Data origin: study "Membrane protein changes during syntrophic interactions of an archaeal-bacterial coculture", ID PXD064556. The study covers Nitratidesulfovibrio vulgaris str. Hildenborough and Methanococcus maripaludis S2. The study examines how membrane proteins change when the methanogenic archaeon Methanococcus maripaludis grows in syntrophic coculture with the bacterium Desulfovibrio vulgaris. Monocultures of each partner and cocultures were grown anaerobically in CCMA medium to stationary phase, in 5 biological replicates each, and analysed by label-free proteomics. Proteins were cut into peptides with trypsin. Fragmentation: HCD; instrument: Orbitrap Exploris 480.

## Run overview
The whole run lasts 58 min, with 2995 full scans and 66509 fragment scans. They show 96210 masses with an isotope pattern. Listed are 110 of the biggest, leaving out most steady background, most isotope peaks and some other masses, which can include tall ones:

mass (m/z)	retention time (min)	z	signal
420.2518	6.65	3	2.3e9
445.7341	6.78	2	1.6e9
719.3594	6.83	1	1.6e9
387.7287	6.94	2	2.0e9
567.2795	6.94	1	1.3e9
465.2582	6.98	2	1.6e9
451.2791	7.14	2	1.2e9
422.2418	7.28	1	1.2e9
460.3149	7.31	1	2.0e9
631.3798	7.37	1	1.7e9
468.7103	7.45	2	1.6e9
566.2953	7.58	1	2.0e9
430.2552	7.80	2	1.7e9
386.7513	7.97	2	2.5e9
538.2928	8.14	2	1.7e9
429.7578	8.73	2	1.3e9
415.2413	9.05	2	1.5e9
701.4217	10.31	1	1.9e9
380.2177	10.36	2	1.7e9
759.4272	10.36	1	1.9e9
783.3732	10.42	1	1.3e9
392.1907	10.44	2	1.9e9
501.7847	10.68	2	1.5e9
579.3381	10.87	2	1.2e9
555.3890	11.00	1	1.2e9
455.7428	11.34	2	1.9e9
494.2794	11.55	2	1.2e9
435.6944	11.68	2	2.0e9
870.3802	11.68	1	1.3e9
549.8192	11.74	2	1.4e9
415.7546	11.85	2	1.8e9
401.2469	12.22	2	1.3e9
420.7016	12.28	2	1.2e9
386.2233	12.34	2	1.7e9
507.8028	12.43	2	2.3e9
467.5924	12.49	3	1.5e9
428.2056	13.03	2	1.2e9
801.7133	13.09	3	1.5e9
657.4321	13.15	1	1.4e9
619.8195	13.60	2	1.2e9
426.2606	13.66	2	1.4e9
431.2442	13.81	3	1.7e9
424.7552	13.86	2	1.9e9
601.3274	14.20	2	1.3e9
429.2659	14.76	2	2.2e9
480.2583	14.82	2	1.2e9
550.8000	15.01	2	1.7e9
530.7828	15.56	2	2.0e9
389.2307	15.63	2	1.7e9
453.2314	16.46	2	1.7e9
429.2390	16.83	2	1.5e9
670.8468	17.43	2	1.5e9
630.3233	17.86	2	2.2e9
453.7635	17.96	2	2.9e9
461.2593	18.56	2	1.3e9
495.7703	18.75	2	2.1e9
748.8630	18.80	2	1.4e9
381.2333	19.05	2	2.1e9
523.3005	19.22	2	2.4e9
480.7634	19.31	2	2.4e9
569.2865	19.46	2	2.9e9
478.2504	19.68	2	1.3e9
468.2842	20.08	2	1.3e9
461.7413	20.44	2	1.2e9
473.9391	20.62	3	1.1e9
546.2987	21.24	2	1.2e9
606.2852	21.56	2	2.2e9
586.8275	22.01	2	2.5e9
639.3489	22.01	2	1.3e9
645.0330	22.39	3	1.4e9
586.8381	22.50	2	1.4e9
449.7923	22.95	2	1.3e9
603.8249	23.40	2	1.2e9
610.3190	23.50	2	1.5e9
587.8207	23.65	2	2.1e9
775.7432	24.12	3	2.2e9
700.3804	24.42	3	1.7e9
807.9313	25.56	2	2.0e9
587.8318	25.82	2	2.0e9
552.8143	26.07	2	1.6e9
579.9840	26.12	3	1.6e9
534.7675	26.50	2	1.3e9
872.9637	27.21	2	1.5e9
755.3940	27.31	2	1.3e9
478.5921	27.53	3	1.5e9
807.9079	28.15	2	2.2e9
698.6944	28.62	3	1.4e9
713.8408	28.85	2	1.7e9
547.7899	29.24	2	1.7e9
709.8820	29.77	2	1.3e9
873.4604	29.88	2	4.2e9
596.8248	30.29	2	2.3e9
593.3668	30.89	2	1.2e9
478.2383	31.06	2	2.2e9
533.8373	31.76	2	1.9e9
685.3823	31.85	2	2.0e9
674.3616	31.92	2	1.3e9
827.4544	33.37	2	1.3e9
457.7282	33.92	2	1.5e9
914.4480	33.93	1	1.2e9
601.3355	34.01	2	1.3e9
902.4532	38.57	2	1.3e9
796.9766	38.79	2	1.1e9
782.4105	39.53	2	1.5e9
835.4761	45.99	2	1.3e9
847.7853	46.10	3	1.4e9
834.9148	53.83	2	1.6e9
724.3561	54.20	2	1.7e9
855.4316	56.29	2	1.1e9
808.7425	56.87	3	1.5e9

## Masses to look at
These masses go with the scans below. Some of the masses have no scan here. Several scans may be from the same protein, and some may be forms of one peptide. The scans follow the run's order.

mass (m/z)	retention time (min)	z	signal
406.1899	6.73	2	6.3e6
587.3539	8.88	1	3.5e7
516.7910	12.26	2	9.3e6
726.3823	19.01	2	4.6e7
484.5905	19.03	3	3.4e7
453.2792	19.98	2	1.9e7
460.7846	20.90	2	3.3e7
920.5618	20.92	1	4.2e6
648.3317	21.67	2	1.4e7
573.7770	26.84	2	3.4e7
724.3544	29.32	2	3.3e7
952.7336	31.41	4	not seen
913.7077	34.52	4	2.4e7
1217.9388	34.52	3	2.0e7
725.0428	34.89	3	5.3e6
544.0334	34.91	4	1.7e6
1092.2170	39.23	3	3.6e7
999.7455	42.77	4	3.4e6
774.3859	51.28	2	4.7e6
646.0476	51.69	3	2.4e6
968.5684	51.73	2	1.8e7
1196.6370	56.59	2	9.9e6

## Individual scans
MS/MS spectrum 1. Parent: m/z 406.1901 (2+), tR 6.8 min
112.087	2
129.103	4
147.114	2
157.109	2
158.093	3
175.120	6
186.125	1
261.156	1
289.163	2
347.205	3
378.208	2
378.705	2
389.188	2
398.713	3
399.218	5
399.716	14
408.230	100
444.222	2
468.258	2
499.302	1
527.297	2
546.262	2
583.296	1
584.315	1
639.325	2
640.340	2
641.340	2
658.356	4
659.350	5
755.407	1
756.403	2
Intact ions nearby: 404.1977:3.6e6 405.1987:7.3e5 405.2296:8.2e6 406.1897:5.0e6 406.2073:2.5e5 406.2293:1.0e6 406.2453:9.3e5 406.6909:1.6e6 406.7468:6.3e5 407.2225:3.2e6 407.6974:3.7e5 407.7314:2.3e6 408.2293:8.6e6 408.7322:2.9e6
Sequences that fit: unassigned

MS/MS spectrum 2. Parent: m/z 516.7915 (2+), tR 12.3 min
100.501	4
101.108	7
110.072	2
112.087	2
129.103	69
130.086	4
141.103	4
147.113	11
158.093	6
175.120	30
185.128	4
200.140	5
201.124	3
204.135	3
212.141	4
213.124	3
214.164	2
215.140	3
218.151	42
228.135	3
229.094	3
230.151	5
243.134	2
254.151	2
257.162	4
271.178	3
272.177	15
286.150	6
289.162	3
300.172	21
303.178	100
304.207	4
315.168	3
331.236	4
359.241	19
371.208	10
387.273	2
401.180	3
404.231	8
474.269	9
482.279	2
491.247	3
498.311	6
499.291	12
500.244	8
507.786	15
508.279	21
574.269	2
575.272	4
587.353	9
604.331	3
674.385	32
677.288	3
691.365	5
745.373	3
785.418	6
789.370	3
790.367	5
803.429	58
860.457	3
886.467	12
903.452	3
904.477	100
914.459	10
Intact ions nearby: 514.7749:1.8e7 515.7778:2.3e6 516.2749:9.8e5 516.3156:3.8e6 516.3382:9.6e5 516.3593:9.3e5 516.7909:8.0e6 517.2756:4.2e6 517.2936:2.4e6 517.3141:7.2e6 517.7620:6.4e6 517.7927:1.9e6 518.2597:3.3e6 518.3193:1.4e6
Sequences that fit: {"KTESLDAIR": 0.99}
Protein: Phosphatase, YrbI family (DVU_1625, Q72BL0, Nitratidesulfovibrio vulgaris)
Peaks accounted for: 101.108 -> a1+, 112.087 -> R-NH3 immonium, 158.093 -> y1-NH3+, 175.120 -> y1+, 185.128 -> int. AI, 201.124 -> int. SL, 212.141 -> b2-H2O+, 213.124 -> b2-NH3+, 230.151 -> b2+, 271.178 -> y2-NH3+, 359.241 -> y3+, 474.269 -> y4+, 507.786 -> prec-H2O++, 508.279 -> prec-NH3++, 587.353 -> y5+, 674.385 -> y6+, 745.373 -> b7+, 785.418 -> y7-H2O+, 803.429 -> y7+, 886.467 -> y8-H2O+, 904.477 -> y8+

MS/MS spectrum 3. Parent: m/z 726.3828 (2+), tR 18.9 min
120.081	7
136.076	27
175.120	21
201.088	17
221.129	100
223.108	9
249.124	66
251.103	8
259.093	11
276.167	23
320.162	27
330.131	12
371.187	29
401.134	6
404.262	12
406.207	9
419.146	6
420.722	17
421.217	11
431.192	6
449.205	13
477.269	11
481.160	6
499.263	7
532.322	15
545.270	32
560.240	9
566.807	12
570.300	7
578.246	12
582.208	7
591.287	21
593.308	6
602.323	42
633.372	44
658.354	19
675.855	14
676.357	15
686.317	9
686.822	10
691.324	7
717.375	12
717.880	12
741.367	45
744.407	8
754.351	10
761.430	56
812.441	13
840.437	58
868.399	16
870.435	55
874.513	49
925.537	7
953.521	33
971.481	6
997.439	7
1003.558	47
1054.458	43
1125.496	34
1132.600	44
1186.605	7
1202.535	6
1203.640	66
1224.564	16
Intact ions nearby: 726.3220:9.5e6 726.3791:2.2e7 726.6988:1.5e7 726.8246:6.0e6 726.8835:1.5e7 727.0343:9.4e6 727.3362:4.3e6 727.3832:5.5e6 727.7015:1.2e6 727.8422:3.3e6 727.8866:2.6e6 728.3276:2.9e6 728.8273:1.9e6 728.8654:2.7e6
Sequences that fit: {"TFAEELQTQTKR": 0.99}
Protein: Lipoprotein, putative (DVU_1039, Q72D90, Nitratidesulfovibrio vulgaris)
Peaks accounted for: 120.081 -> F immonium, 175.120 -> y1+, 201.088 -> int. AE, 221.129 -> a2+, 249.124 -> b2+, 259.093 -> int. EE, 320.162 -> b3+, 330.131 -> int. AEE, 404.262 -> y3+, 431.192 -> b4-H2O+, 449.205 -> b4+, 532.322 -> y4+, 560.240 -> b5-H2O+, 566.807 -> y9++, 578.246 -> b5+, 602.323 -> y10++, 633.372 -> y5+, 675.855 -> y11++, 676.357 -> y11++ isotope, 717.375 -> prec-H2O++, 717.880 -> prec-H2O++ isotope, 744.407 -> y6-NH3+, 761.430 -> y6+, 874.513 -> y7+, 1003.558 -> y8+, 1132.600 -> y9+, 1186.605 -> y10-NH3+, 1203.640 -> y10+
Looks chimeric with: RAEAAANGVIVAGENYGQGSSR/3 at m/z 726.36, with 406.207 -> y4+, 499.263 -> b5+, 570.300 -> b6+, 591.287 -> y6+, 741.367 -> b8+, 754.351 -> y7+, 840.437 -> b9+, 868.399 -> y8+, 953.521 -> b10+, 997.439 -> y9+, 1054.458 -> y10+, 1125.496 -> y11+, 1224.564 -> y12+

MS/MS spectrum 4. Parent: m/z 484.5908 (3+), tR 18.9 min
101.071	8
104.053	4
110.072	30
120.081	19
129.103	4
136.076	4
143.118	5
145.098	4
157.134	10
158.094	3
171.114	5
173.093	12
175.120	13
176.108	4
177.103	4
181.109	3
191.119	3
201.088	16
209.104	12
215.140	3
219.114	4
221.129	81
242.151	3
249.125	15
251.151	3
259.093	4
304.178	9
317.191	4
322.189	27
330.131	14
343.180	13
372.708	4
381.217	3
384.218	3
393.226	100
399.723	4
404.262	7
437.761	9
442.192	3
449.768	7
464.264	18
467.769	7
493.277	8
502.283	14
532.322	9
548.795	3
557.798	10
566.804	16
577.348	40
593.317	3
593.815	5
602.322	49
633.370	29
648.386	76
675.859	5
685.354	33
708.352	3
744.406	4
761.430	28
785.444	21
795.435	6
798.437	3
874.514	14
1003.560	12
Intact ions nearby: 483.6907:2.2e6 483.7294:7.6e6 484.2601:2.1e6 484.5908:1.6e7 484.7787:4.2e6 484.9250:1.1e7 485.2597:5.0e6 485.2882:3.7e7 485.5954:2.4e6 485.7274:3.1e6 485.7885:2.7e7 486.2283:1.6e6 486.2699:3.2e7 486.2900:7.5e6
The same neutral mass as scan 3, in a different charge state and at about the same time. Shared peaks include that scan's y4+, y5+, y6+, y7+, y8+, y9++, y10++ and y11++.
Sequences that fit: {"TFAEELQTQTKR": 0.99}
Protein: Lipoprotein, putative (DVU_1039, Q72D90, Nitratidesulfovibrio vulgaris)
Peaks accounted for: 101.071 -> Q immonium, 120.081 -> F immonium, 158.094 -> y1-NH3+, 173.093 -> int. AE-CO, 175.120 -> y1+, 191.119 -> int. FA-CO, 201.088 -> int. AE, 219.114 -> int. FA, 221.129 -> a2+, 242.151 -> int. LQ, 249.125 -> b2+, 259.093 -> int. EE, 317.191 -> y5++, 330.131 -> int. AEE, 372.708 -> y6-NH3++, 381.217 -> y6++, 404.262 -> y3+, 437.761 -> y7++, 493.277 -> y8-H2O++, 502.283 -> y8++, 532.322 -> y4+, 557.798 -> y9-H2O++, 566.804 -> y9++, 593.317 -> y10-H2O++, 593.815 -> y10-NH3++, 602.322 -> y10++, 633.370 -> y5+, 675.859 -> y11++, 744.406 -> y6-NH3+, 761.430 -> y6+, 874.514 -> y7+, 1003.560 -> y8+

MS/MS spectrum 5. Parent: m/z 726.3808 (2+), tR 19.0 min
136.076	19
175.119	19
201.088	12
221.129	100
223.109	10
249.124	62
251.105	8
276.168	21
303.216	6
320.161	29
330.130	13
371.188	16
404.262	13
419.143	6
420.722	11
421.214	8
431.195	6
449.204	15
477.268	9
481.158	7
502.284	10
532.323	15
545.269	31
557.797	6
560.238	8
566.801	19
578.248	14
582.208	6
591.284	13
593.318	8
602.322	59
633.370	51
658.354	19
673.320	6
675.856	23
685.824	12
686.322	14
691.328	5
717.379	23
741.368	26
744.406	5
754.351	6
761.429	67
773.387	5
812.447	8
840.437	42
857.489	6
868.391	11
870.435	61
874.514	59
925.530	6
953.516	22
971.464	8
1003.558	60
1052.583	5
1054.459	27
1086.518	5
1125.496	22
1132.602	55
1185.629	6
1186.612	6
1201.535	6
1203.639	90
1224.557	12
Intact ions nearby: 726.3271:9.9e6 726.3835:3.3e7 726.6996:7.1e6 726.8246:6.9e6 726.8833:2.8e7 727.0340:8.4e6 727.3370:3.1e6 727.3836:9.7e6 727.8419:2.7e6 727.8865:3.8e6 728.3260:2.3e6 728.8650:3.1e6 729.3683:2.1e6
Same neutral mass as scan 4, at another charge and at about the same time. Recurring here: scan 4's y5+, y6+, y7+, y8+, y8++, y9++, y10++ and y11++.
Sequences that fit: {"TFAEELQTQTKR": 0.99}
Protein: Lipoprotein, putative (DVU_1039, Q72D90, Nitratidesulfovibrio vulgaris)
Peaks accounted for: 175.119 -> y1+, 201.088 -> int. AE, 221.129 -> a2+, 249.124 -> b2+, 303.216 -> y2+, 320.161 -> b3+, 330.130 -> int. AEE, 404.262 -> y3+, 431.195 -> b4-H2O+, 449.204 -> b4+, 502.284 -> y8++, 532.323 -> y4+, 557.797 -> y9-H2O++, 560.238 -> b5-H2O+, 566.801 -> y9++, 578.248 -> b5+, 593.318 -> y10-H2O++, 602.322 -> y10++, 633.370 -> y5+, 673.320 -> b6-H2O+, 675.856 -> y11++, 691.328 -> b6+, 717.379 -> prec-H2O++, 744.406 -> y6-NH3+, 761.429 -> y6+, 857.489 -> y7-NH3+, 874.514 -> y7+, 1003.558 -> y8+, 1132.602 -> y9+, 1185.629 -> y10-H2O+, 1186.612 -> y10-NH3+, 1203.639 -> y10+
Looks chimeric with: RAEAAANGVIVAGENYGQGSSR/3 at m/z 726.36, with 591.284 -> y6+, 741.368 -> b8+, 754.351 -> y7+, 840.437 -> b9+, 868.391 -> y8+, 953.516 -> b10+, 1052.583 -> b11+, 1054.459 -> y10+, 1125.496 -> y11+, 1224.557 -> y12+

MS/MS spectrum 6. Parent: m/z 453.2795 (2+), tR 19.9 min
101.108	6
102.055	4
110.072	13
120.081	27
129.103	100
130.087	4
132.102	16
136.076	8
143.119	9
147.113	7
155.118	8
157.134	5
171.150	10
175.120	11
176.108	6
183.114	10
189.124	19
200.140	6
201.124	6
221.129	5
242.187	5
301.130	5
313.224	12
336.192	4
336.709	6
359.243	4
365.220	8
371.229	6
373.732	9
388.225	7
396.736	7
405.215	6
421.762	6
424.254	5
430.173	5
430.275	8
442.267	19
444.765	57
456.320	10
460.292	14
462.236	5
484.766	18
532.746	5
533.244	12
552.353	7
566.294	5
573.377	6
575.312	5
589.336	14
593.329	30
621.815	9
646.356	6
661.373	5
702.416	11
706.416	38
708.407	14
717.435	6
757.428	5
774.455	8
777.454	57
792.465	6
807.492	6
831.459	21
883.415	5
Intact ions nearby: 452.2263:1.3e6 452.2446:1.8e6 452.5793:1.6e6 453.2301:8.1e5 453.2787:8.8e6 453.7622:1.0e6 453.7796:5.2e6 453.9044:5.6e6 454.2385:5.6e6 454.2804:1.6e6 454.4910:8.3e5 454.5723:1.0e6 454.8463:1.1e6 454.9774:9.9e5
Sequences that fit: {"KAIKEFGL": 0.99}
Protein: Lipoprotein, putative (DVU_1039, Q72D90, Nitratidesulfovibrio vulgaris)
Peaks accounted for: 101.108 -> a1+, 102.055 -> E immonium, 120.081 -> F immonium, 132.102 -> y1+, 183.114 -> b2-NH3+, 189.124 -> y2+, 200.140 -> b2+, 313.224 -> b3+, 336.192 -> y3+, 371.229 -> int. IKE, 405.215 -> int. KEF, 442.267 -> int. AIKE, 444.765 -> prec-NH3++, 462.236 -> int. KEFG, 552.353 -> b5-H2O+, 593.329 -> y5+, 706.416 -> y6+, 717.435 -> b6+, 757.428 -> b7-NH3+, 774.455 -> b7+, 777.454 -> y7+

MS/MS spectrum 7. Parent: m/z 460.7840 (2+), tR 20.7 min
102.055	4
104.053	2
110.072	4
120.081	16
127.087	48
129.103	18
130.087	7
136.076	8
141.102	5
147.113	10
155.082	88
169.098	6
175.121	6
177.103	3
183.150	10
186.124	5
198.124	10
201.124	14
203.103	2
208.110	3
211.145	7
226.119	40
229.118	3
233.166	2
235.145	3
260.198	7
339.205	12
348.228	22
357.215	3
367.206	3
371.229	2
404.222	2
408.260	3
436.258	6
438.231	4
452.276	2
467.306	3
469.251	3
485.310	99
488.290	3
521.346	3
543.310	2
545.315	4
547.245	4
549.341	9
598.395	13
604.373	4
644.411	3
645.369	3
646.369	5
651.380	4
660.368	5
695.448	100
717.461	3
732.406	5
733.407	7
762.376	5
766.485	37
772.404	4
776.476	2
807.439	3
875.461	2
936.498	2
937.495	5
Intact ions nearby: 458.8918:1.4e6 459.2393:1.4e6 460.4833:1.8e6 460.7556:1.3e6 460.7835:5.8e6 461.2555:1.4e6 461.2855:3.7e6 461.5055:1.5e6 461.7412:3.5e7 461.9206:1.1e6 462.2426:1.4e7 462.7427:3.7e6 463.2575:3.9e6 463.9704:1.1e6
Sequences that fit: {"GPAPLPQLK": 0.99}
Protein: Lipoprotein, putative (DVU_1039, Q72D90, Nitratidesulfovibrio vulgaris)
Peaks accounted for: 127.087 -> a2+, 129.103 -> y1-H2O+, 130.087 -> y1-NH3+, 141.102 -> int. PA-CO, 147.113 -> y1+, 155.082 -> b2+, 169.098 -> int. PA, 183.150 -> int. PL-CO, 198.124 -> a3+, 208.110 -> b3-H2O+, 211.145 -> int. PL, 226.119 -> b3+, 260.198 -> y2+, 339.205 -> int. LPQ, 348.228 -> y6++, 371.229 -> y3-NH3+, 408.260 -> a5+, 436.258 -> b5+, 485.310 -> y4+, 549.341 -> int. PLPQL, 598.395 -> y5+, 695.448 -> y6+, 766.485 -> y7+

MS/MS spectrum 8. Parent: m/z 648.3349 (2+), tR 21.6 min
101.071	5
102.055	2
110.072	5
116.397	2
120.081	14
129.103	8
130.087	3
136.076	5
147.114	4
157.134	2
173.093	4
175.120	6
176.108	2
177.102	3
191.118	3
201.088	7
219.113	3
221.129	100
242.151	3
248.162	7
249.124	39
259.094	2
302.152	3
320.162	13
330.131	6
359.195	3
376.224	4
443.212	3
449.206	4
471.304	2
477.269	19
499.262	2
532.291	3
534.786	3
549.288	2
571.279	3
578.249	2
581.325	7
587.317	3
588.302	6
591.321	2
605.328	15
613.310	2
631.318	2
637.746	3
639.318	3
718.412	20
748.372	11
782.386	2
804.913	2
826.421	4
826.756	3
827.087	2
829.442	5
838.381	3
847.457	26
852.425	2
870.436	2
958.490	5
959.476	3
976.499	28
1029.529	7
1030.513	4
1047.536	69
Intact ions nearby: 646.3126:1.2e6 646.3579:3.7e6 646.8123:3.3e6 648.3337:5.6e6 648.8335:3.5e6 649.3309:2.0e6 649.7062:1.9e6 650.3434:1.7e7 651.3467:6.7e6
Relative to scan 5, this peptide measures about 156.09 Da lighter. Recurring here: that scan's b2+, b3+, b4+ and b5+. Shifted by that mass: scan 5's y4+ to 376.224 (y3+ here), y5+ to 477.269 (y4+ here), y6+ to 605.328 (y5+ here), y7+ to 718.412 (y6+ here), y8+ to 847.457 (y7+ here).
Sequences that fit: {"TFAEELQTQTK": 0.99}
Protein: Lipoprotein, putative (DVU_1039, Q72D90, Nitratidesulfovibrio vulgaris)
Peaks accounted for: 101.071 -> Q immonium, 102.055 -> E immonium, 120.081 -> F immonium, 129.103 -> y1-H2O+, 130.087 -> y1-NH3+, 147.114 -> y1+, 173.093 -> int. AE-CO, 191.118 -> int. FA-CO, 201.088 -> int. AE, 219.113 -> int. FA, 221.129 -> a2+, 242.151 -> int. LQ, 248.162 -> y2+, 249.124 -> b2+, 259.094 -> int. EE, 302.152 -> b3-H2O+, 320.162 -> b3+, 330.131 -> int. AEE, 359.195 -> y3-NH3+, 376.224 -> y3+, 449.206 -> b4+, 477.269 -> y4+, 578.249 -> b5+, 587.317 -> y5-H2O+, 588.302 -> y5-NH3+, 605.328 -> y5+, 718.412 -> y6+, 829.442 -> y7-H2O+, 847.457 -> y7+, 958.490 -> y8-H2O+, 959.476 -> y8-NH3+, 976.499 -> y8+, 1029.529 -> y9-H2O+, 1030.513 -> y9-NH3+, 1047.536 -> y9+

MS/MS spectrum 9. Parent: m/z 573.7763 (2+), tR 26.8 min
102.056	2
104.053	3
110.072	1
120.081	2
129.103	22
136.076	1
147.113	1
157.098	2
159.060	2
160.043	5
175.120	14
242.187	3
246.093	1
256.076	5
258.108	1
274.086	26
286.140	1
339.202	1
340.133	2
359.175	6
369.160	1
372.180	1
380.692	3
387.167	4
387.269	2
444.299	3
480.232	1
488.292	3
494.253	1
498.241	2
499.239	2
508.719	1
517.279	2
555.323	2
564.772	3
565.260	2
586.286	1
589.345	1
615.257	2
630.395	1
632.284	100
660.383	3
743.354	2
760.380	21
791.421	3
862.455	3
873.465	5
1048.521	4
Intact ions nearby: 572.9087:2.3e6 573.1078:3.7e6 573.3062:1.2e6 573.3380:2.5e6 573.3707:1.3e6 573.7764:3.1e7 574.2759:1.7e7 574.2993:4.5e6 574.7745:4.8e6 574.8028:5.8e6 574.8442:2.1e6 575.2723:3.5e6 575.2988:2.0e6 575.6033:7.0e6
Sequences that fit: unknown

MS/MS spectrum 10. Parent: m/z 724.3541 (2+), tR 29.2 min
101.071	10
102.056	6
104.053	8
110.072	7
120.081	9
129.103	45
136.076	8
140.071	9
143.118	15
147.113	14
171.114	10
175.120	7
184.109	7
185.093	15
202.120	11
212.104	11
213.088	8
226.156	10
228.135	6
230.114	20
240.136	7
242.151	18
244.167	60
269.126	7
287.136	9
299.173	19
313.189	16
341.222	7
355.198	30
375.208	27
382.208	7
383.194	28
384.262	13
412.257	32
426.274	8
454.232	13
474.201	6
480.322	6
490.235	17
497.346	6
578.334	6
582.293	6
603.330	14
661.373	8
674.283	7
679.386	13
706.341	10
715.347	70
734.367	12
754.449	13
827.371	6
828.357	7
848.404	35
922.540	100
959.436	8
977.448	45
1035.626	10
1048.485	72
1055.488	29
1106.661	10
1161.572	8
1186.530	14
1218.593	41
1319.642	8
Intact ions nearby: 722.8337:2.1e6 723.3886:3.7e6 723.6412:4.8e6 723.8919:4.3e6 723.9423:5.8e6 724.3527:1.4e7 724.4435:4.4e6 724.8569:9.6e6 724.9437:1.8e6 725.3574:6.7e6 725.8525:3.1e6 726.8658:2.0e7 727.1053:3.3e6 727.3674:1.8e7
Sequences that fit: {"QTGLAENMLDMPK": 0.99}
Protein: Lipoprotein, putative (DVU_1039, Q72D90, Nitratidesulfovibrio vulgaris)
Peaks accounted for: 101.071 -> a1+, 102.056 -> E immonium, 104.053 -> M immonium, 129.103 -> y1-H2O+, 147.113 -> y1+, 202.120 -> a2+, 212.104 -> b2-H2O+, 213.088 -> b2-NH3+, 226.156 -> y2-H2O+, 230.114 -> b2+, 244.167 -> y2+, 269.126 -> b3-H2O+, 287.136 -> b3+, 375.208 -> y3+, 382.208 -> b4-H2O+, 383.194 -> b4-NH3+, 454.232 -> b5-NH3+, 474.201 -> int. NMLD, 490.235 -> y4+, 582.293 -> b6-H2O+, 715.347 -> prec-H2O++, 734.367 -> y6+, 827.371 -> b8-H2O+, 828.357 -> b8-NH3+, 848.404 -> y7+, 959.436 -> y8-H2O+, 977.448 -> y8+, 1048.485 -> y9+, 1055.488 -> b10-H2O+, 1161.572 -> y10+, 1186.530 -> b11-H2O+, 1218.593 -> y11+, 1319.642 -> y12+
Looks chimeric with: LGAVAIPAPAQLTPK/2 at m/z 723.94, with 171.114 -> b2+, 242.151 -> b3+, 341.222 -> b4+, 412.257 -> b5+, 754.449 -> y7+, 922.540 -> y9+, 1035.626 -> y10+, 1106.661 -> y11+

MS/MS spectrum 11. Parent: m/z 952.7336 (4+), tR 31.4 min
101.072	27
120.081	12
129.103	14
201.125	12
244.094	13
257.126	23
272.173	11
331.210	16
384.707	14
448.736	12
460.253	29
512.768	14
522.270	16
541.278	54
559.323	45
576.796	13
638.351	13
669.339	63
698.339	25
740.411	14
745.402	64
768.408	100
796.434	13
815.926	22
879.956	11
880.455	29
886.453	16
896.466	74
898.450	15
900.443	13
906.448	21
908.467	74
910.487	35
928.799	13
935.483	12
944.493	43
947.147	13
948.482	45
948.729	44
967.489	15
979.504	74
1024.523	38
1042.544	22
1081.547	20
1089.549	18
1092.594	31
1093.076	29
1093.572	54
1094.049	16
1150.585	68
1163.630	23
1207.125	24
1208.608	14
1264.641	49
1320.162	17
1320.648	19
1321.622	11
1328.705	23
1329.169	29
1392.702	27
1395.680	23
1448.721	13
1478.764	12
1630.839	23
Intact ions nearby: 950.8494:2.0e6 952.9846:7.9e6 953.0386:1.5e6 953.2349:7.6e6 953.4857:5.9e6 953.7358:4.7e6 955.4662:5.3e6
Sequences that fit: {"RTYTFVQQGAQDIDTSTHKPGQGQALAYWVEVGR": 0.99}
Protein: Lipoprotein, putative (DVU_1039, Q72D90, Nitratidesulfovibrio vulgaris)
Peaks accounted for: 101.072 -> Q immonium, 120.081 -> F immonium, 244.094 -> int. QD, 257.126 -> int. QQ, 331.210 -> y3+, 384.707 -> b6++, 448.736 -> b7++, 460.253 -> y4+, 512.768 -> b8++, 522.270 -> b4+, 541.278 -> b9++, 559.323 -> y5+, 576.796 -> b10++, 669.339 -> b5+, 698.339 -> b12++, 740.411 -> a6+, 745.402 -> y6+, 768.408 -> b6+, 815.926 -> y15++, 896.466 -> b7+, 908.467 -> y7+, 928.799 -> y26+++, 948.482 -> prec-NH3++++, 948.729 -> prec-NH3++++ isotope, 967.489 -> b27+++, 979.504 -> y8+, 1024.523 -> b8+, 1042.544 -> y19++, 1081.547 -> b9+, 1089.549 -> b19++, 1092.594 -> y9+, 1093.076 -> y20++, 1093.572 -> y20++ isotope, 1150.585 -> y21++, 1163.630 -> y10+, 1207.125 -> y22++, 1264.641 -> y23++, 1320.162 -> y24-NH3++, 1392.702 -> y26++, 1395.680 -> b12+, 1630.839 -> y15+

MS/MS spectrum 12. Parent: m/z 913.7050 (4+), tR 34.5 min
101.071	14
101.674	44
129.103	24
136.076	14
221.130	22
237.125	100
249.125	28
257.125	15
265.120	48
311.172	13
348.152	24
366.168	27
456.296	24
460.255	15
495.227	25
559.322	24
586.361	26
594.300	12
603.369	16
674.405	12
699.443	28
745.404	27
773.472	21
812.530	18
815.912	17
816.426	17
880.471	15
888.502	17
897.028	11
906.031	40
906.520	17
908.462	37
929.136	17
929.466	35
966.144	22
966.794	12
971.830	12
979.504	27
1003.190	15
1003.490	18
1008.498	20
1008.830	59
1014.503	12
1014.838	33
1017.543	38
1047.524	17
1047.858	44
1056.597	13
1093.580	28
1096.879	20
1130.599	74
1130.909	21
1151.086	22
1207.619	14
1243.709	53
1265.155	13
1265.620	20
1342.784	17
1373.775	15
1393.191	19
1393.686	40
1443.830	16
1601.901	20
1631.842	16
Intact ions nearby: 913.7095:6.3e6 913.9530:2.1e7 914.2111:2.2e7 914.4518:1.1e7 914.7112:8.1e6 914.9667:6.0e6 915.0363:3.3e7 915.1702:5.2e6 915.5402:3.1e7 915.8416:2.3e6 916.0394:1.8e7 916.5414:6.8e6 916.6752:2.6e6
Relative to scan 11, the neutral mass is about 156.11 Da lighter. Recurring here: that scan's y4+, y5+, y6+, y7+ and y8+.
Sequences that fit: {"TYTFVQQGAQDIDTSTHKPGQGQALAYWVEVGR": 0.90}
Protein: Lipoprotein, putative (DVU_1039, Q72D90, Nitratidesulfovibrio vulgaris)
Peaks accounted for: 101.071 -> Q immonium, 136.076 -> Y immonium, 237.125 -> a2+, 257.125 -> int. QGA, 265.120 -> b2+, 366.168 -> b3+, 460.255 -> y4+, 495.227 -> b4-H2O+, 559.322 -> y5+, 594.300 -> b5-H2O+, 745.404 -> y6+, 908.462 -> y7+, 979.504 -> y8+

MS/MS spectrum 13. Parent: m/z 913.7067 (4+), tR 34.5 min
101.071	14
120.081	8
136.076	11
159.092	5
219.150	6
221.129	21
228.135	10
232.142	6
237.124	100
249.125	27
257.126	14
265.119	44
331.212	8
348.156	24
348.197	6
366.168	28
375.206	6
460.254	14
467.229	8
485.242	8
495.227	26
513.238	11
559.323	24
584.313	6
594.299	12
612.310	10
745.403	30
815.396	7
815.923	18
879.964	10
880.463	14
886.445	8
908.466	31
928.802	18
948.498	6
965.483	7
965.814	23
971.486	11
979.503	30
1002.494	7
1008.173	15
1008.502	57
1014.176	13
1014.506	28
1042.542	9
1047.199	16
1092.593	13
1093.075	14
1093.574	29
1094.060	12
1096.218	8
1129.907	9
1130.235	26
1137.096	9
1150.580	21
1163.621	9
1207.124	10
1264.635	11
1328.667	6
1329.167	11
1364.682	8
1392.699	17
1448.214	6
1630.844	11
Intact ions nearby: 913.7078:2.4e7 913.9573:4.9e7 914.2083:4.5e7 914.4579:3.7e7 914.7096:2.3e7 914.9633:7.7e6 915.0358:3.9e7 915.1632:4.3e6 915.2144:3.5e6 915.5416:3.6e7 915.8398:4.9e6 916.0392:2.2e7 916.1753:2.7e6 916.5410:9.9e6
Same precursor as scan 12 and at about the same time. Shared peaks include that scan's b2+, b3+, y4+, y5+, y6+, y7+ and y8+.
Sequences that fit: {"TYTFVQQGAQDIDTSTHKPGQGQALAYWVEVGR": 0.99}
Protein: Lipoprotein, putative (DVU_1039, Q72D90, Nitratidesulfovibrio vulgaris)
Peaks accounted for: 101.071 -> Q immonium, 120.081 -> F immonium, 136.076 -> Y immonium, 159.092 -> W immonium, 221.129 -> int. TF-CO, 228.135 -> int. VQ, 232.142 -> y2+, 237.124 -> a2+, 249.125 -> int. TF, 257.126 -> int. QQ, 265.119 -> b2+, 331.212 -> y3+, 348.156 -> b3-H2O+, 348.197 -> int. TFV, 366.168 -> b3+, 375.206 -> int. FVQ, 460.254 -> y4+, 485.242 -> a4+, 495.227 -> b4-H2O+, 513.238 -> b4+, 559.323 -> y5+, 584.313 -> a5+, 594.299 -> b5-H2O+, 612.310 -> b5+, 745.403 -> y6+, 815.923 -> y15++, 908.466 -> y7+, 928.802 -> y26+++, 948.498 -> y17++, 971.486 -> y27+++, 979.503 -> y8+, 1014.176 -> y28+++, 1014.506 -> y28+++ isotope, 1042.542 -> y19++, 1047.199 -> y29+++, 1092.593 -> y9+, 1093.075 -> y20++, 1093.574 -> y20++ isotope, 1096.218 -> y30+++, 1129.907 -> y31+++, 1130.235 -> y31+++ isotope, 1150.580 -> y21++, 1163.621 -> y10+, 1207.124 -> y22++, 1264.635 -> y23++, 1328.667 -> y24++, 1329.167 -> y24++ isotope, 1392.699 -> y26++, 1448.214 -> y27-NH3++, 1630.844 -> y15+

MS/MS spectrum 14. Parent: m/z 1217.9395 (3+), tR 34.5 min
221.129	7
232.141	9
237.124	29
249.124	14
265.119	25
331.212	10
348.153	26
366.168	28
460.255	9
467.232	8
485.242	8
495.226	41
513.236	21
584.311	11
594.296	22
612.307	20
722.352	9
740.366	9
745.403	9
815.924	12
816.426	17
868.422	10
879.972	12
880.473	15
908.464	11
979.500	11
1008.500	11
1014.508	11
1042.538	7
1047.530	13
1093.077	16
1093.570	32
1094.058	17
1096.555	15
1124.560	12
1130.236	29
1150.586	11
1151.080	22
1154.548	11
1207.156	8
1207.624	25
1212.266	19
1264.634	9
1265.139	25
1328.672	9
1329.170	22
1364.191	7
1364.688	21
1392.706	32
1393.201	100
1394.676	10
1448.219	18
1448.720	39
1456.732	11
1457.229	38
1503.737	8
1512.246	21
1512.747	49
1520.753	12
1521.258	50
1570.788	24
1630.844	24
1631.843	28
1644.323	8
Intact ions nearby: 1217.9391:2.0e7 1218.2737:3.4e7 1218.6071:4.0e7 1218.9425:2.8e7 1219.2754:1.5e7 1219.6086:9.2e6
The same neutral mass as scan 13, in a different charge state and at about the same time. Shared peaks include that scan's y15+, y15++, y19++, y20++, y21++, y23++, y24++ and y26++.
Sequences that fit: {"TYTFVQQGAQDIDTSTHKPGQGQALAYWVEVGR": 0.99}
Protein: Lipoprotein, putative (DVU_1039, Q72D90, Nitratidesulfovibrio vulgaris)
Peaks accounted for: 221.129 -> int. TF-CO, 232.141 -> y2+, 237.124 -> a2+, 249.124 -> int. TF, 265.119 -> b2+, 331.212 -> y3+, 348.153 -> b3-H2O+, 366.168 -> b3+, 460.255 -> y4+, 485.242 -> a4+, 495.226 -> b4-H2O+, 513.236 -> b4+, 584.311 -> a5+, 594.296 -> b5-H2O+, 612.307 -> b5+, 722.352 -> b6-H2O+, 740.366 -> b6+, 745.403 -> y6+, 815.924 -> y15++, 816.426 -> y15++ isotope, 868.422 -> b7+, 879.972 -> y16++, 880.473 -> y16++ isotope, 908.464 -> y7+, 979.500 -> y8+, 1042.538 -> y19++, 1093.077 -> y20++, 1093.570 -> y20++ isotope, 1150.586 -> y21++, 1151.080 -> y21++ isotope, 1212.266 -> prec-NH3+++, 1264.634 -> y23++, 1265.139 -> y23++ isotope, 1328.672 -> y24++, 1329.170 -> y24++ isotope, 1364.191 -> y25++, 1364.688 -> y25++ isotope, 1392.706 -> y26++, 1393.201 -> y26++ isotope, 1448.219 -> y27-NH3++, 1448.720 -> y27-NH3++ isotope, 1456.732 -> y27++, 1457.229 -> y27++ isotope, 1512.246 -> y28-NH3++, 1512.747 -> y28-NH3++ isotope, 1520.753 -> y28++, 1630.844 -> y15+, 1631.843 -> y15+ isotope

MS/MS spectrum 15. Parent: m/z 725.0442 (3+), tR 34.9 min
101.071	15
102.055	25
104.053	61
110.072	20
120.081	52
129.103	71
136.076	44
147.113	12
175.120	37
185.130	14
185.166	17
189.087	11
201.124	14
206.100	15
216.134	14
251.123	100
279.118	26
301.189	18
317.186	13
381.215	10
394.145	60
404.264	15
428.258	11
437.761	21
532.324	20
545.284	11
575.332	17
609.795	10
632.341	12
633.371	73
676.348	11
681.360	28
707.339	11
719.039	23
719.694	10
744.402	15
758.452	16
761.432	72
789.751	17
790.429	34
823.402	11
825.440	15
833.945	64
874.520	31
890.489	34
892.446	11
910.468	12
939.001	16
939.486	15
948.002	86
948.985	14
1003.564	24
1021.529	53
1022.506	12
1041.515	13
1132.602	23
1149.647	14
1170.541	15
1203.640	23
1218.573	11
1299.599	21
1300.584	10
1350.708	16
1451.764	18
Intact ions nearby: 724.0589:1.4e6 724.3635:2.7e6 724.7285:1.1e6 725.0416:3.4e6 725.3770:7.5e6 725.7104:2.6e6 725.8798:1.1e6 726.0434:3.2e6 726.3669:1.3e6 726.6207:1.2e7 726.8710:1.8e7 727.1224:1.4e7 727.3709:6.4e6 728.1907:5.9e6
Compared with scan 3, this peptide measures about 721.36 Da heavier. Recurring here: that scan's y3+, y4+, y5+, y6+, y7+, y8+, y9+ and y10+. Moved by the same mass: that scan's b3+ to 1041.515 (b9+ here), b5+ to 1299.599 (b11+ here).
Sequences that fit: {"MFDLSKTFAEELQTQTKR": 0.99}
Protein: Lipoprotein, putative (DVU_1039, Q72D90, Nitratidesulfovibrio vulgaris)
Peaks accounted for: 101.071 -> Q immonium, 102.055 -> E immonium, 104.053 -> M immonium, 120.081 -> F immonium, 175.120 -> y1+, 201.124 -> int. LS, 216.134 -> int. SK, 251.123 -> a2+, 279.118 -> b2+, 317.186 -> y5++, 381.215 -> y6++, 394.145 -> b3+, 404.264 -> y3+, 437.761 -> y7++, 532.324 -> y4+, 632.341 -> y16+++, 633.371 -> y5+, 681.360 -> y17+++, 719.039 -> prec-H2O+++, 744.402 -> y6-NH3+, 761.432 -> y6+, 790.429 -> y13++, 823.402 -> b7+, 825.440 -> y14-NH3++, 833.945 -> y14++, 874.520 -> y7+, 890.489 -> y15++, 939.001 -> y16-H2O++, 939.486 -> y16-NH3++, 948.002 -> y16++, 1003.564 -> y8+, 1021.529 -> y17++, 1041.515 -> b9+, 1132.602 -> y9+, 1203.640 -> y10+, 1299.599 -> b11+, 1350.708 -> y11+, 1451.764 -> y12+

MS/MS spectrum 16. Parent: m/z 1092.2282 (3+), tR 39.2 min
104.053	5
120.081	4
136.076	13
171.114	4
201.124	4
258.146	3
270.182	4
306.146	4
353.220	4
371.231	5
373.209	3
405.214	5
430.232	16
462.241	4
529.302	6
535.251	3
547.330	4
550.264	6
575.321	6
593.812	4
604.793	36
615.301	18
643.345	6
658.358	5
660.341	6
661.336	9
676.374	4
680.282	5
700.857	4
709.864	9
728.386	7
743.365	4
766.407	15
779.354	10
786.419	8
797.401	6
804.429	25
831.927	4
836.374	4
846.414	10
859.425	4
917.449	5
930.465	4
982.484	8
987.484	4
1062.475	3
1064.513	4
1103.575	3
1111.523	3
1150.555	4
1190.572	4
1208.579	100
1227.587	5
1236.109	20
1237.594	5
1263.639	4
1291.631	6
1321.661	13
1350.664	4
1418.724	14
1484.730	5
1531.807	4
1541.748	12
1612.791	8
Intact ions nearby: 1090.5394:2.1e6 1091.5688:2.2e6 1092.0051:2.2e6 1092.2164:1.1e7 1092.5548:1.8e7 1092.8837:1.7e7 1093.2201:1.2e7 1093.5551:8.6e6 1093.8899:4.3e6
Sequences that fit: {"IGVTGFTQPTTTVDLMAGYIPEGQHMVGPEK": 0.90}
Protein: Lipoprotein, putative (DVU_1039, Q72D90, Nitratidesulfovibrio vulgaris)
Peaks accounted for: 104.053 -> M immonium, 120.081 -> F immonium, 136.076 -> Y immonium, 171.114 -> b2+, 201.124 -> int. VT, 258.146 -> y2-H2O+, 270.182 -> b3+, 306.146 -> int. TGF, 353.220 -> b4-H2O+, 371.231 -> b4+, 373.209 -> y3+, 430.232 -> y4+, 529.302 -> y5+, 547.330 -> a6+, 575.321 -> b6+, 604.793 -> y11++, 615.301 -> int. PTTTVD, 658.358 -> b7-H2O+, 660.341 -> y6+, 661.336 -> y12++, 676.374 -> b7+, 680.282 -> int. PEGQHM, 786.419 -> b8-H2O+, 797.401 -> y7+, 804.429 -> b8+, 982.484 -> y9+, 1103.575 -> b11+, 1111.523 -> y10+, 1190.572 -> y11-H2O+, 1208.579 -> y11+, 1227.587 -> y23-NH3++, 1236.109 -> y23++, 1291.631 -> y24-NH3++, 1321.661 -> y12+, 1350.664 -> y25++, 1418.724 -> b14+, 1484.730 -> y13+, 1531.807 -> b15+, 1541.748 -> y14+, 1612.791 -> y15+
Looks chimeric with: YIQFADSMYFAPAQPYDR/2 at m/z 1092.00, with 405.214 -> b3+, 550.264 -> y4+, 846.414 -> y7+, 917.449 -> y8+

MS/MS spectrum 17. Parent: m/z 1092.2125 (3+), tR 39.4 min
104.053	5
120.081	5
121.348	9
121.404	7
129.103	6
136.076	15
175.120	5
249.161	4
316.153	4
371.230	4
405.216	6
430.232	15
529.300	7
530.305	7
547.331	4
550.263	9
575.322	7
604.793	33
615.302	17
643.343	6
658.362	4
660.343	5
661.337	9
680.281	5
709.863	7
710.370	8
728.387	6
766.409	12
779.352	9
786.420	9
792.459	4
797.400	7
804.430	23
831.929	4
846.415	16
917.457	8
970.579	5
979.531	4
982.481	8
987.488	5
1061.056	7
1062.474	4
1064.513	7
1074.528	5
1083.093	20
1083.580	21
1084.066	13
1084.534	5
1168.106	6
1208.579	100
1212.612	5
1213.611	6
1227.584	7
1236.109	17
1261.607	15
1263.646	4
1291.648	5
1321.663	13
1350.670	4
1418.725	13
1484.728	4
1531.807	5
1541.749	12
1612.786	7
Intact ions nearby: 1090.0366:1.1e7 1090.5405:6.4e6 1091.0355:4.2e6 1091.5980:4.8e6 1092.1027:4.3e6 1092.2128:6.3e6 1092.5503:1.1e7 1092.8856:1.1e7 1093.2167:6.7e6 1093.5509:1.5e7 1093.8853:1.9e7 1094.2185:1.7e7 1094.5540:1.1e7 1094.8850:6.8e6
The same precursor as scan 16 and at about the same time. Recurring here: that scan's y11++, y12+, y12++, y13+, y14+, y15+, y23++ and y25++.
Sequences that fit: {"IGVTGFTQPTTTVDLMAGYIPEGQHMVGPEK": 0.99}
Protein: Lipoprotein, putative (DVU_1039, Q72D90, Nitratidesulfovibrio vulgaris)
Peaks accounted for: 104.053 -> M immonium, 120.081 -> F immonium, 129.103 -> y1-H2O+, 136.076 -> Y immonium, 316.153 -> int. TVD, 371.230 -> b4+, 430.232 -> y4+, 529.300 -> y5+, 575.322 -> b6+, 604.793 -> y11++, 615.302 -> int. PTTTVD, 658.362 -> b7-H2O+, 660.343 -> y6+, 661.337 -> y12++, 680.281 -> int. PEGQHM, 786.420 -> b8-H2O+, 797.400 -> y7+, 804.430 -> b8+, 982.481 -> y9+, 1208.579 -> y11+, 1227.584 -> y23-NH3++, 1236.109 -> y23++, 1321.663 -> y12+, 1350.670 -> y25++, 1418.725 -> b14+, 1484.728 -> y13+, 1531.807 -> b15+, 1541.749 -> y14+, 1612.786 -> y15+
Looks chimeric with: YIQFADSMYFAPAQPYDR/2 at m/z 1092.00, with 175.120 -> y1+, 405.216 -> b3+, 550.263 -> y4+, 846.415 -> y7+, 917.457 -> y8+

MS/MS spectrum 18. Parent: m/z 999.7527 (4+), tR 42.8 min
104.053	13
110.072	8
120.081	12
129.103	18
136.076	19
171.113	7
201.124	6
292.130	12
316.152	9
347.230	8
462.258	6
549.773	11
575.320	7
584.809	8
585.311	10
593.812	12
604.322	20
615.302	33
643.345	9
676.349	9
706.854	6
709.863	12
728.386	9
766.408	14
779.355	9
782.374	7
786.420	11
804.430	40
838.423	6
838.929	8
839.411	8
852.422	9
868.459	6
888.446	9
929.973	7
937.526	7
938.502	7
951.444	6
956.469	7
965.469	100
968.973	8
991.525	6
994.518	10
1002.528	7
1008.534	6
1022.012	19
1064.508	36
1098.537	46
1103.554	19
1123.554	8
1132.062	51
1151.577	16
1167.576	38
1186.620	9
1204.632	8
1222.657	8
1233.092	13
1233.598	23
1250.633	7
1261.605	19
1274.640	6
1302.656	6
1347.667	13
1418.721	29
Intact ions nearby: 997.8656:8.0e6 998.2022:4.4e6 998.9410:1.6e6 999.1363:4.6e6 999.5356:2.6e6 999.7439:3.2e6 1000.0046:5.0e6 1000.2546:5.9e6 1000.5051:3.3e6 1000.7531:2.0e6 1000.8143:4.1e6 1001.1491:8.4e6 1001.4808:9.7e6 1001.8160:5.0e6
Against scan 16, the neutral mass is about 721.32 Da heavier. Shared peaks include that scan's b2+, b6+, b8+ and b14+. Moved by the same mass, divided by the ion's charge: that scan's y4+ to 1151.577 (y10+ here), y5+ to 1250.633 (y11+ here), y11++ to 965.469 (y17++ here), y12++ to 1022.012 (y18++ here).
Sequences that fit: {"IGVTGFTQPTTTVDLMAGYIPEGQHMVGPEKMFDLSK": 0.99}
Protein: Lipoprotein, putative (DVU_1039, Q72D90, Nitratidesulfovibrio vulgaris)
Peaks accounted for: 104.053 -> M immonium, 110.072 -> H immonium, 120.081 -> F immonium, 129.103 -> y1-H2O+, 136.076 -> Y immonium, 171.113 -> b2+, 201.124 -> int. VT, 292.130 -> int. AGY, 316.152 -> int. TVD, 347.230 -> y3+, 462.258 -> y4+, 575.320 -> b6+, 615.302 -> int. PTTTVD, 786.420 -> b8-H2O+, 804.430 -> b8+, 852.422 -> y15++, 868.459 -> y7+, 956.469 -> y17-H2O++, 965.469 -> y17++, 1002.528 -> b10+, 1022.012 -> y18++, 1123.554 -> y20-NH3++, 1132.062 -> y20++, 1151.577 -> y10+, 1167.576 -> y21++, 1186.620 -> b12-H2O+, 1204.632 -> b12+, 1233.092 -> y22++, 1233.598 -> y22++ isotope, 1250.633 -> y11+, 1418.721 -> b14+

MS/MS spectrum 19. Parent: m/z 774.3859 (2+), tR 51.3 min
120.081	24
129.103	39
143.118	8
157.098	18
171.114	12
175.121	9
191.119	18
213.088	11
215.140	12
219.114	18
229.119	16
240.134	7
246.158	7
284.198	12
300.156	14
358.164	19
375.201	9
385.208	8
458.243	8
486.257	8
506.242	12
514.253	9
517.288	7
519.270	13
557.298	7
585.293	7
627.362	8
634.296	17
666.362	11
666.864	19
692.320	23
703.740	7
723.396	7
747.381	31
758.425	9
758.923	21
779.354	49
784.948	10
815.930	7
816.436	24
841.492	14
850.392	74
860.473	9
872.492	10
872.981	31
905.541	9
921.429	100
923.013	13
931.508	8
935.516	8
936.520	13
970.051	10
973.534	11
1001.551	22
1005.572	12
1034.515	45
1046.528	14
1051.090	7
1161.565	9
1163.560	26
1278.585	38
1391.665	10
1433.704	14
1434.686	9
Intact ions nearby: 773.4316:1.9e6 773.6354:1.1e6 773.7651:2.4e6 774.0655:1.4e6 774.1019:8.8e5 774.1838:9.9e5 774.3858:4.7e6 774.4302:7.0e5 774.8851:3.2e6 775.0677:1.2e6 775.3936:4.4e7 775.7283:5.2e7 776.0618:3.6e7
Sequences that fit: {"GVLDELAASWMERA": 0.99}
Protein: Phosphatase, YrbI family (DVU_1625, Q72BL0, Nitratidesulfovibrio vulgaris)
Peaks accounted for: 129.103 -> a2+, 157.098 -> b2+, 229.119 -> int. LD, 246.158 -> y2+, 358.164 -> int. LDE, 375.201 -> y3+, 385.208 -> b4+, 486.257 -> a5+, 506.242 -> y4+, 514.253 -> b5+, 692.320 -> y5+, 779.354 -> y6+, 850.392 -> y7+, 921.429 -> y8+, 1034.515 -> y9+, 1163.560 -> y10+, 1278.585 -> y11+, 1391.665 -> y12+
Looks chimeric with: ELGWKPSFTDIDAIIDSAWR/3 at m/z 774.06, with 175.121 -> y1+, 300.156 -> b3+, 519.270 -> y4+, 634.296 -> y5+, 747.381 -> y6+, 860.473 -> y7+, 931.508 -> y8+, 1046.528 -> y9+, 1161.565 -> b10+

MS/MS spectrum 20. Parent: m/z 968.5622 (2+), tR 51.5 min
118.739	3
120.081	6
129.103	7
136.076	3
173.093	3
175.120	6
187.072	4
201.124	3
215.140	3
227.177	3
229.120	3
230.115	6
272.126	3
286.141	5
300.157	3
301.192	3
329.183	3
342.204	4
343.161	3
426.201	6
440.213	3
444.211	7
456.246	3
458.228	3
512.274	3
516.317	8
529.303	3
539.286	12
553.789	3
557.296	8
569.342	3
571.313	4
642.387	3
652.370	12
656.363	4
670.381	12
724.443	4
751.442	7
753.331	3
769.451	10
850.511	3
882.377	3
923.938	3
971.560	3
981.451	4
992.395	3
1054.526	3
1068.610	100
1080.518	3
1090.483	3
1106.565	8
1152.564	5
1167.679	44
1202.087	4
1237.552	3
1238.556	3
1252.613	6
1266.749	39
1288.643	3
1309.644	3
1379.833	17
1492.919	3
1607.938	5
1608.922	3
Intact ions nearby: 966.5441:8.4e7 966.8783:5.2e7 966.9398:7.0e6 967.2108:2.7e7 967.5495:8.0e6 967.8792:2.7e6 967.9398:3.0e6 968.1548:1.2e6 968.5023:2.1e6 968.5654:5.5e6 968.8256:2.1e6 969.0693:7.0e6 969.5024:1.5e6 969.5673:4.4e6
Sequences that fit: {"TAGVDLLVVPQVIDLVER": 0.99}
Protein: Lipoprotein, putative (DVU_1039, Q72D90, Nitratidesulfovibrio vulgaris)
Peaks accounted for: 173.093 -> b2+, 175.120 -> y1+, 201.124 -> int. DL-CO, 227.177 -> int. LL, 229.120 -> int. DL, 230.115 -> b3+, 272.126 -> int. GVD, 329.183 -> b4+, 342.204 -> int. DLL, 343.161 -> int. AGVD, 426.201 -> b5-H2O+, 444.211 -> b5+, 456.246 -> int. QVID, 516.317 -> y4+, 529.303 -> a6+, 539.286 -> b6-H2O+, 557.296 -> b6+, 642.387 -> a7+, 652.370 -> b7-H2O+, 670.381 -> b7+, 751.442 -> b8-H2O+, 769.451 -> b8+, 850.511 -> b9-H2O+, 971.560 -> y8+, 1068.610 -> y9+, 1167.679 -> y10+, 1266.749 -> y11+, 1379.833 -> y12+, 1492.919 -> y13+, 1607.938 -> y14+

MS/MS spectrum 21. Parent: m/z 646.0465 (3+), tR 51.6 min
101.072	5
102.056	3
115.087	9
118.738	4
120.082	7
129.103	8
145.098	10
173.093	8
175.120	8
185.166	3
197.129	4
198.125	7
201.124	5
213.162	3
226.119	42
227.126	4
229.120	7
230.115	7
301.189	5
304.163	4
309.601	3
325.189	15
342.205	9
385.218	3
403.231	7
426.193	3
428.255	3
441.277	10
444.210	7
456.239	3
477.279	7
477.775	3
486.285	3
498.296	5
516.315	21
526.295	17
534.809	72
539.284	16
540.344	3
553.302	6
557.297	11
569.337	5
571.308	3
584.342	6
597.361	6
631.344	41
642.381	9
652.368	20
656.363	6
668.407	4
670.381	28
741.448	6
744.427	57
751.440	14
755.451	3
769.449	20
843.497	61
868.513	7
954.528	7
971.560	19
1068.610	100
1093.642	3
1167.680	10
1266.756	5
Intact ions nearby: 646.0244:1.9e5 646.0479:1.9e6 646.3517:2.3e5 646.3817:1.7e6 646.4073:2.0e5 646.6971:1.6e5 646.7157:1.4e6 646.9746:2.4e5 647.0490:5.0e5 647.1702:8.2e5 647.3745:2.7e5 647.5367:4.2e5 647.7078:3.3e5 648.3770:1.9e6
Same neutral mass as scan 20, in a different charge state and at about the same time. The peaks in common include that scan's b7+, b8+, y1+, y4+, y8+, y9+, y10+ and y11+.
Sequences that fit: {"TAGVDLLVVPQVIDLVER": 0.99}
Protein: Lipoprotein, putative (DVU_1039, Q72D90, Nitratidesulfovibrio vulgaris)
Peaks accounted for: 101.072 -> Q immonium, 102.056 -> E immonium, 145.098 -> a2+, 173.093 -> b2+, 175.120 -> y1+, 185.166 -> int. LV-CO, 197.129 -> int. VP, 198.125 -> int. PQ-CO, 201.124 -> int. DL-CO, 213.162 -> int. LV, 226.119 -> int. PQ, 229.120 -> int. DL, 230.115 -> b3+, 304.163 -> y2+, 325.189 -> int. VPQ, 342.205 -> int. DLL, 385.218 -> y3-H2O+, 403.231 -> y3+, 444.210 -> b5+, 477.279 -> y8-H2O++, 477.775 -> y8-NH3++, 486.285 -> y8++, 516.315 -> y4+, 526.295 -> y9-NH3++, 534.809 -> y9++, 539.284 -> b6-H2O+, 553.302 -> int. PQVID, 557.297 -> b6+, 584.342 -> y10++, 631.344 -> y5+, 642.381 -> a7+, 652.368 -> b7-H2O+, 670.381 -> b7+, 744.427 -> y6+, 751.440 -> b8-H2O+, 769.449 -> b8+, 843.497 -> y7+, 868.513 -> b9+, 954.528 -> y8-NH3+, 971.560 -> y8+, 1068.610 -> y9+, 1093.642 -> b11+, 1167.680 -> y10+, 1266.756 -> y11+

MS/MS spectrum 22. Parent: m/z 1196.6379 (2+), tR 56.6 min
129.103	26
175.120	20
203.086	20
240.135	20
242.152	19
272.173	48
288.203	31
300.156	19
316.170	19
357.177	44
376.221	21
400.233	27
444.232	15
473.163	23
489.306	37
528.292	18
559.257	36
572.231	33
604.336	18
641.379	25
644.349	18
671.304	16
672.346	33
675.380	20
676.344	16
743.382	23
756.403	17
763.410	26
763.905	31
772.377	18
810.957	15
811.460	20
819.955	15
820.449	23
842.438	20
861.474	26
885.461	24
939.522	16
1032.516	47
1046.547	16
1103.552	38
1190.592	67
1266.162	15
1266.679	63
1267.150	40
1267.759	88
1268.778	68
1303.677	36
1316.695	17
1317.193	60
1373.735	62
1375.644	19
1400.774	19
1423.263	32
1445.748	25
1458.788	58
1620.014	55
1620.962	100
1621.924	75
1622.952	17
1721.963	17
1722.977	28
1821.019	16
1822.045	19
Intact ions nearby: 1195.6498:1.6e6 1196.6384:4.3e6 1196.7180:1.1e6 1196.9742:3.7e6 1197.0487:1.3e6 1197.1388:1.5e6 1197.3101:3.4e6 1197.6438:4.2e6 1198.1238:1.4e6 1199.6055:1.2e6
Sequences that fit: {"DGGDAGVVTPASVVLDFYLIDIR": 0.90}
Protein: Lipoprotein, putative (DVU_1039, Q72D90, Nitratidesulfovibrio vulgaris)
Peaks accounted for: 175.120 -> y1+, 288.203 -> y2+, 473.163 -> b6+, 572.231 -> b7+, 671.304 -> b8+, 810.957 -> y14++, 811.460 -> y14++ isotope, 861.474 -> y15++, 939.522 -> y7+, 1721.963 -> y15+, 1722.977 -> y15+ isotope, 1821.019 -> y16+
Looks chimeric with: AMLQDIAVLTGGQVVSEDMGIKLENISVADLGTAK/3 at m/z 1196.30, with 203.086 -> b2+, 316.170 -> b3+, 376.221 -> y4+, 489.306 -> y5+, 559.257 -> b5+, 743.382 -> b7+

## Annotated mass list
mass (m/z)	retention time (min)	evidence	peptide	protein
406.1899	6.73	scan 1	not assigned	-
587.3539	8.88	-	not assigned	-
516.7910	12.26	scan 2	KTESLDAIR	Phosphatase, YrbI family (Q72BL0)
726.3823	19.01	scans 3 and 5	TFAEELQTQTKR	Lipoprotein, putative (Q72D90)
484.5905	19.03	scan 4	TFAEELQTQTKR	Lipoprotein, putative (Q72D90)
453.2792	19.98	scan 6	KAIKEFGL	Lipoprotein, putative (Q72D90)
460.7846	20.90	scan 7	GPAPLPQLK	Lipoprotein, putative (Q72D90)
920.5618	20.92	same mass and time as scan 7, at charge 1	GPAPLPQLK	Lipoprotein, putative (Q72D90)
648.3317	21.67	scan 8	TFAEELQTQTK	Lipoprotein, putative (Q72D90)
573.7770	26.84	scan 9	not assigned	-
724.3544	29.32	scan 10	QTGLAENMLDMPK	Lipoprotein, putative (Q72D90)
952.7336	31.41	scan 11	RTYTFVQQGAQDIDTSTHKPGQGQALAYWVEVGR	Lipoprotein, putative (Q72D90)
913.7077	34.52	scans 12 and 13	TYTFVQQGAQDIDTSTHKPGQGQALAYWVEVGR	Lipoprotein, putative (Q72D90)
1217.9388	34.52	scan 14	TYTFVQQGAQDIDTSTHKPGQGQALAYWVEVGR	Lipoprotein, putative (Q72D90)
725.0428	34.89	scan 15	MFDLSKTFAEELQTQTKR	Lipoprotein, putative (Q72D90)
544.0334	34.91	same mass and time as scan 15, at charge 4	MFDLSKTFAEELQTQTKR	Lipoprotein, putative (Q72D90)
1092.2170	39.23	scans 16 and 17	IGVTGFTQPTTTVDLMAGYIPEGQHMVGPEK	Lipoprotein, putative (Q72D90)
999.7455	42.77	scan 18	IGVTGFTQPTTTVDLMAGYIPEGQHMVGPEKMFDLSK	Lipoprotein, putative (Q72D90)
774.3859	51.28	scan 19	GVLDELAASWMERA	Phosphatase, YrbI family (Q72BL0)
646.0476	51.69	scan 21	TAGVDLLVVPQVIDLVER	Lipoprotein, putative (Q72D90)
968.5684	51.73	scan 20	TAGVDLLVVPQVIDLVER	Lipoprotein, putative (Q72D90)
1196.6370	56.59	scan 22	DGGDAGVVTPASVVLDFYLIDIR	Lipoprotein, putative (Q72D90)

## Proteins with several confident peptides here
- Scans 2 and 19: 2 peptides of Phosphatase, YrbI family (DVU_1625, Q72BL0, Nitratidesulfovibrio vulgaris). These scans cover residues 86-94 and 162-175 of its 175 residues.
- Scans 3, 4, 5, 6, 7, 8, 10, 11, 12, 13, 14, 15, 16, 17, 18, 20, 21 and 22: 12 peptides of Lipoprotein, putative (DVU_1039, Q72D90, Nitratidesulfovibrio vulgaris). These scans cover residues 28-159, 173-185 and 206-213 of its 213 residues.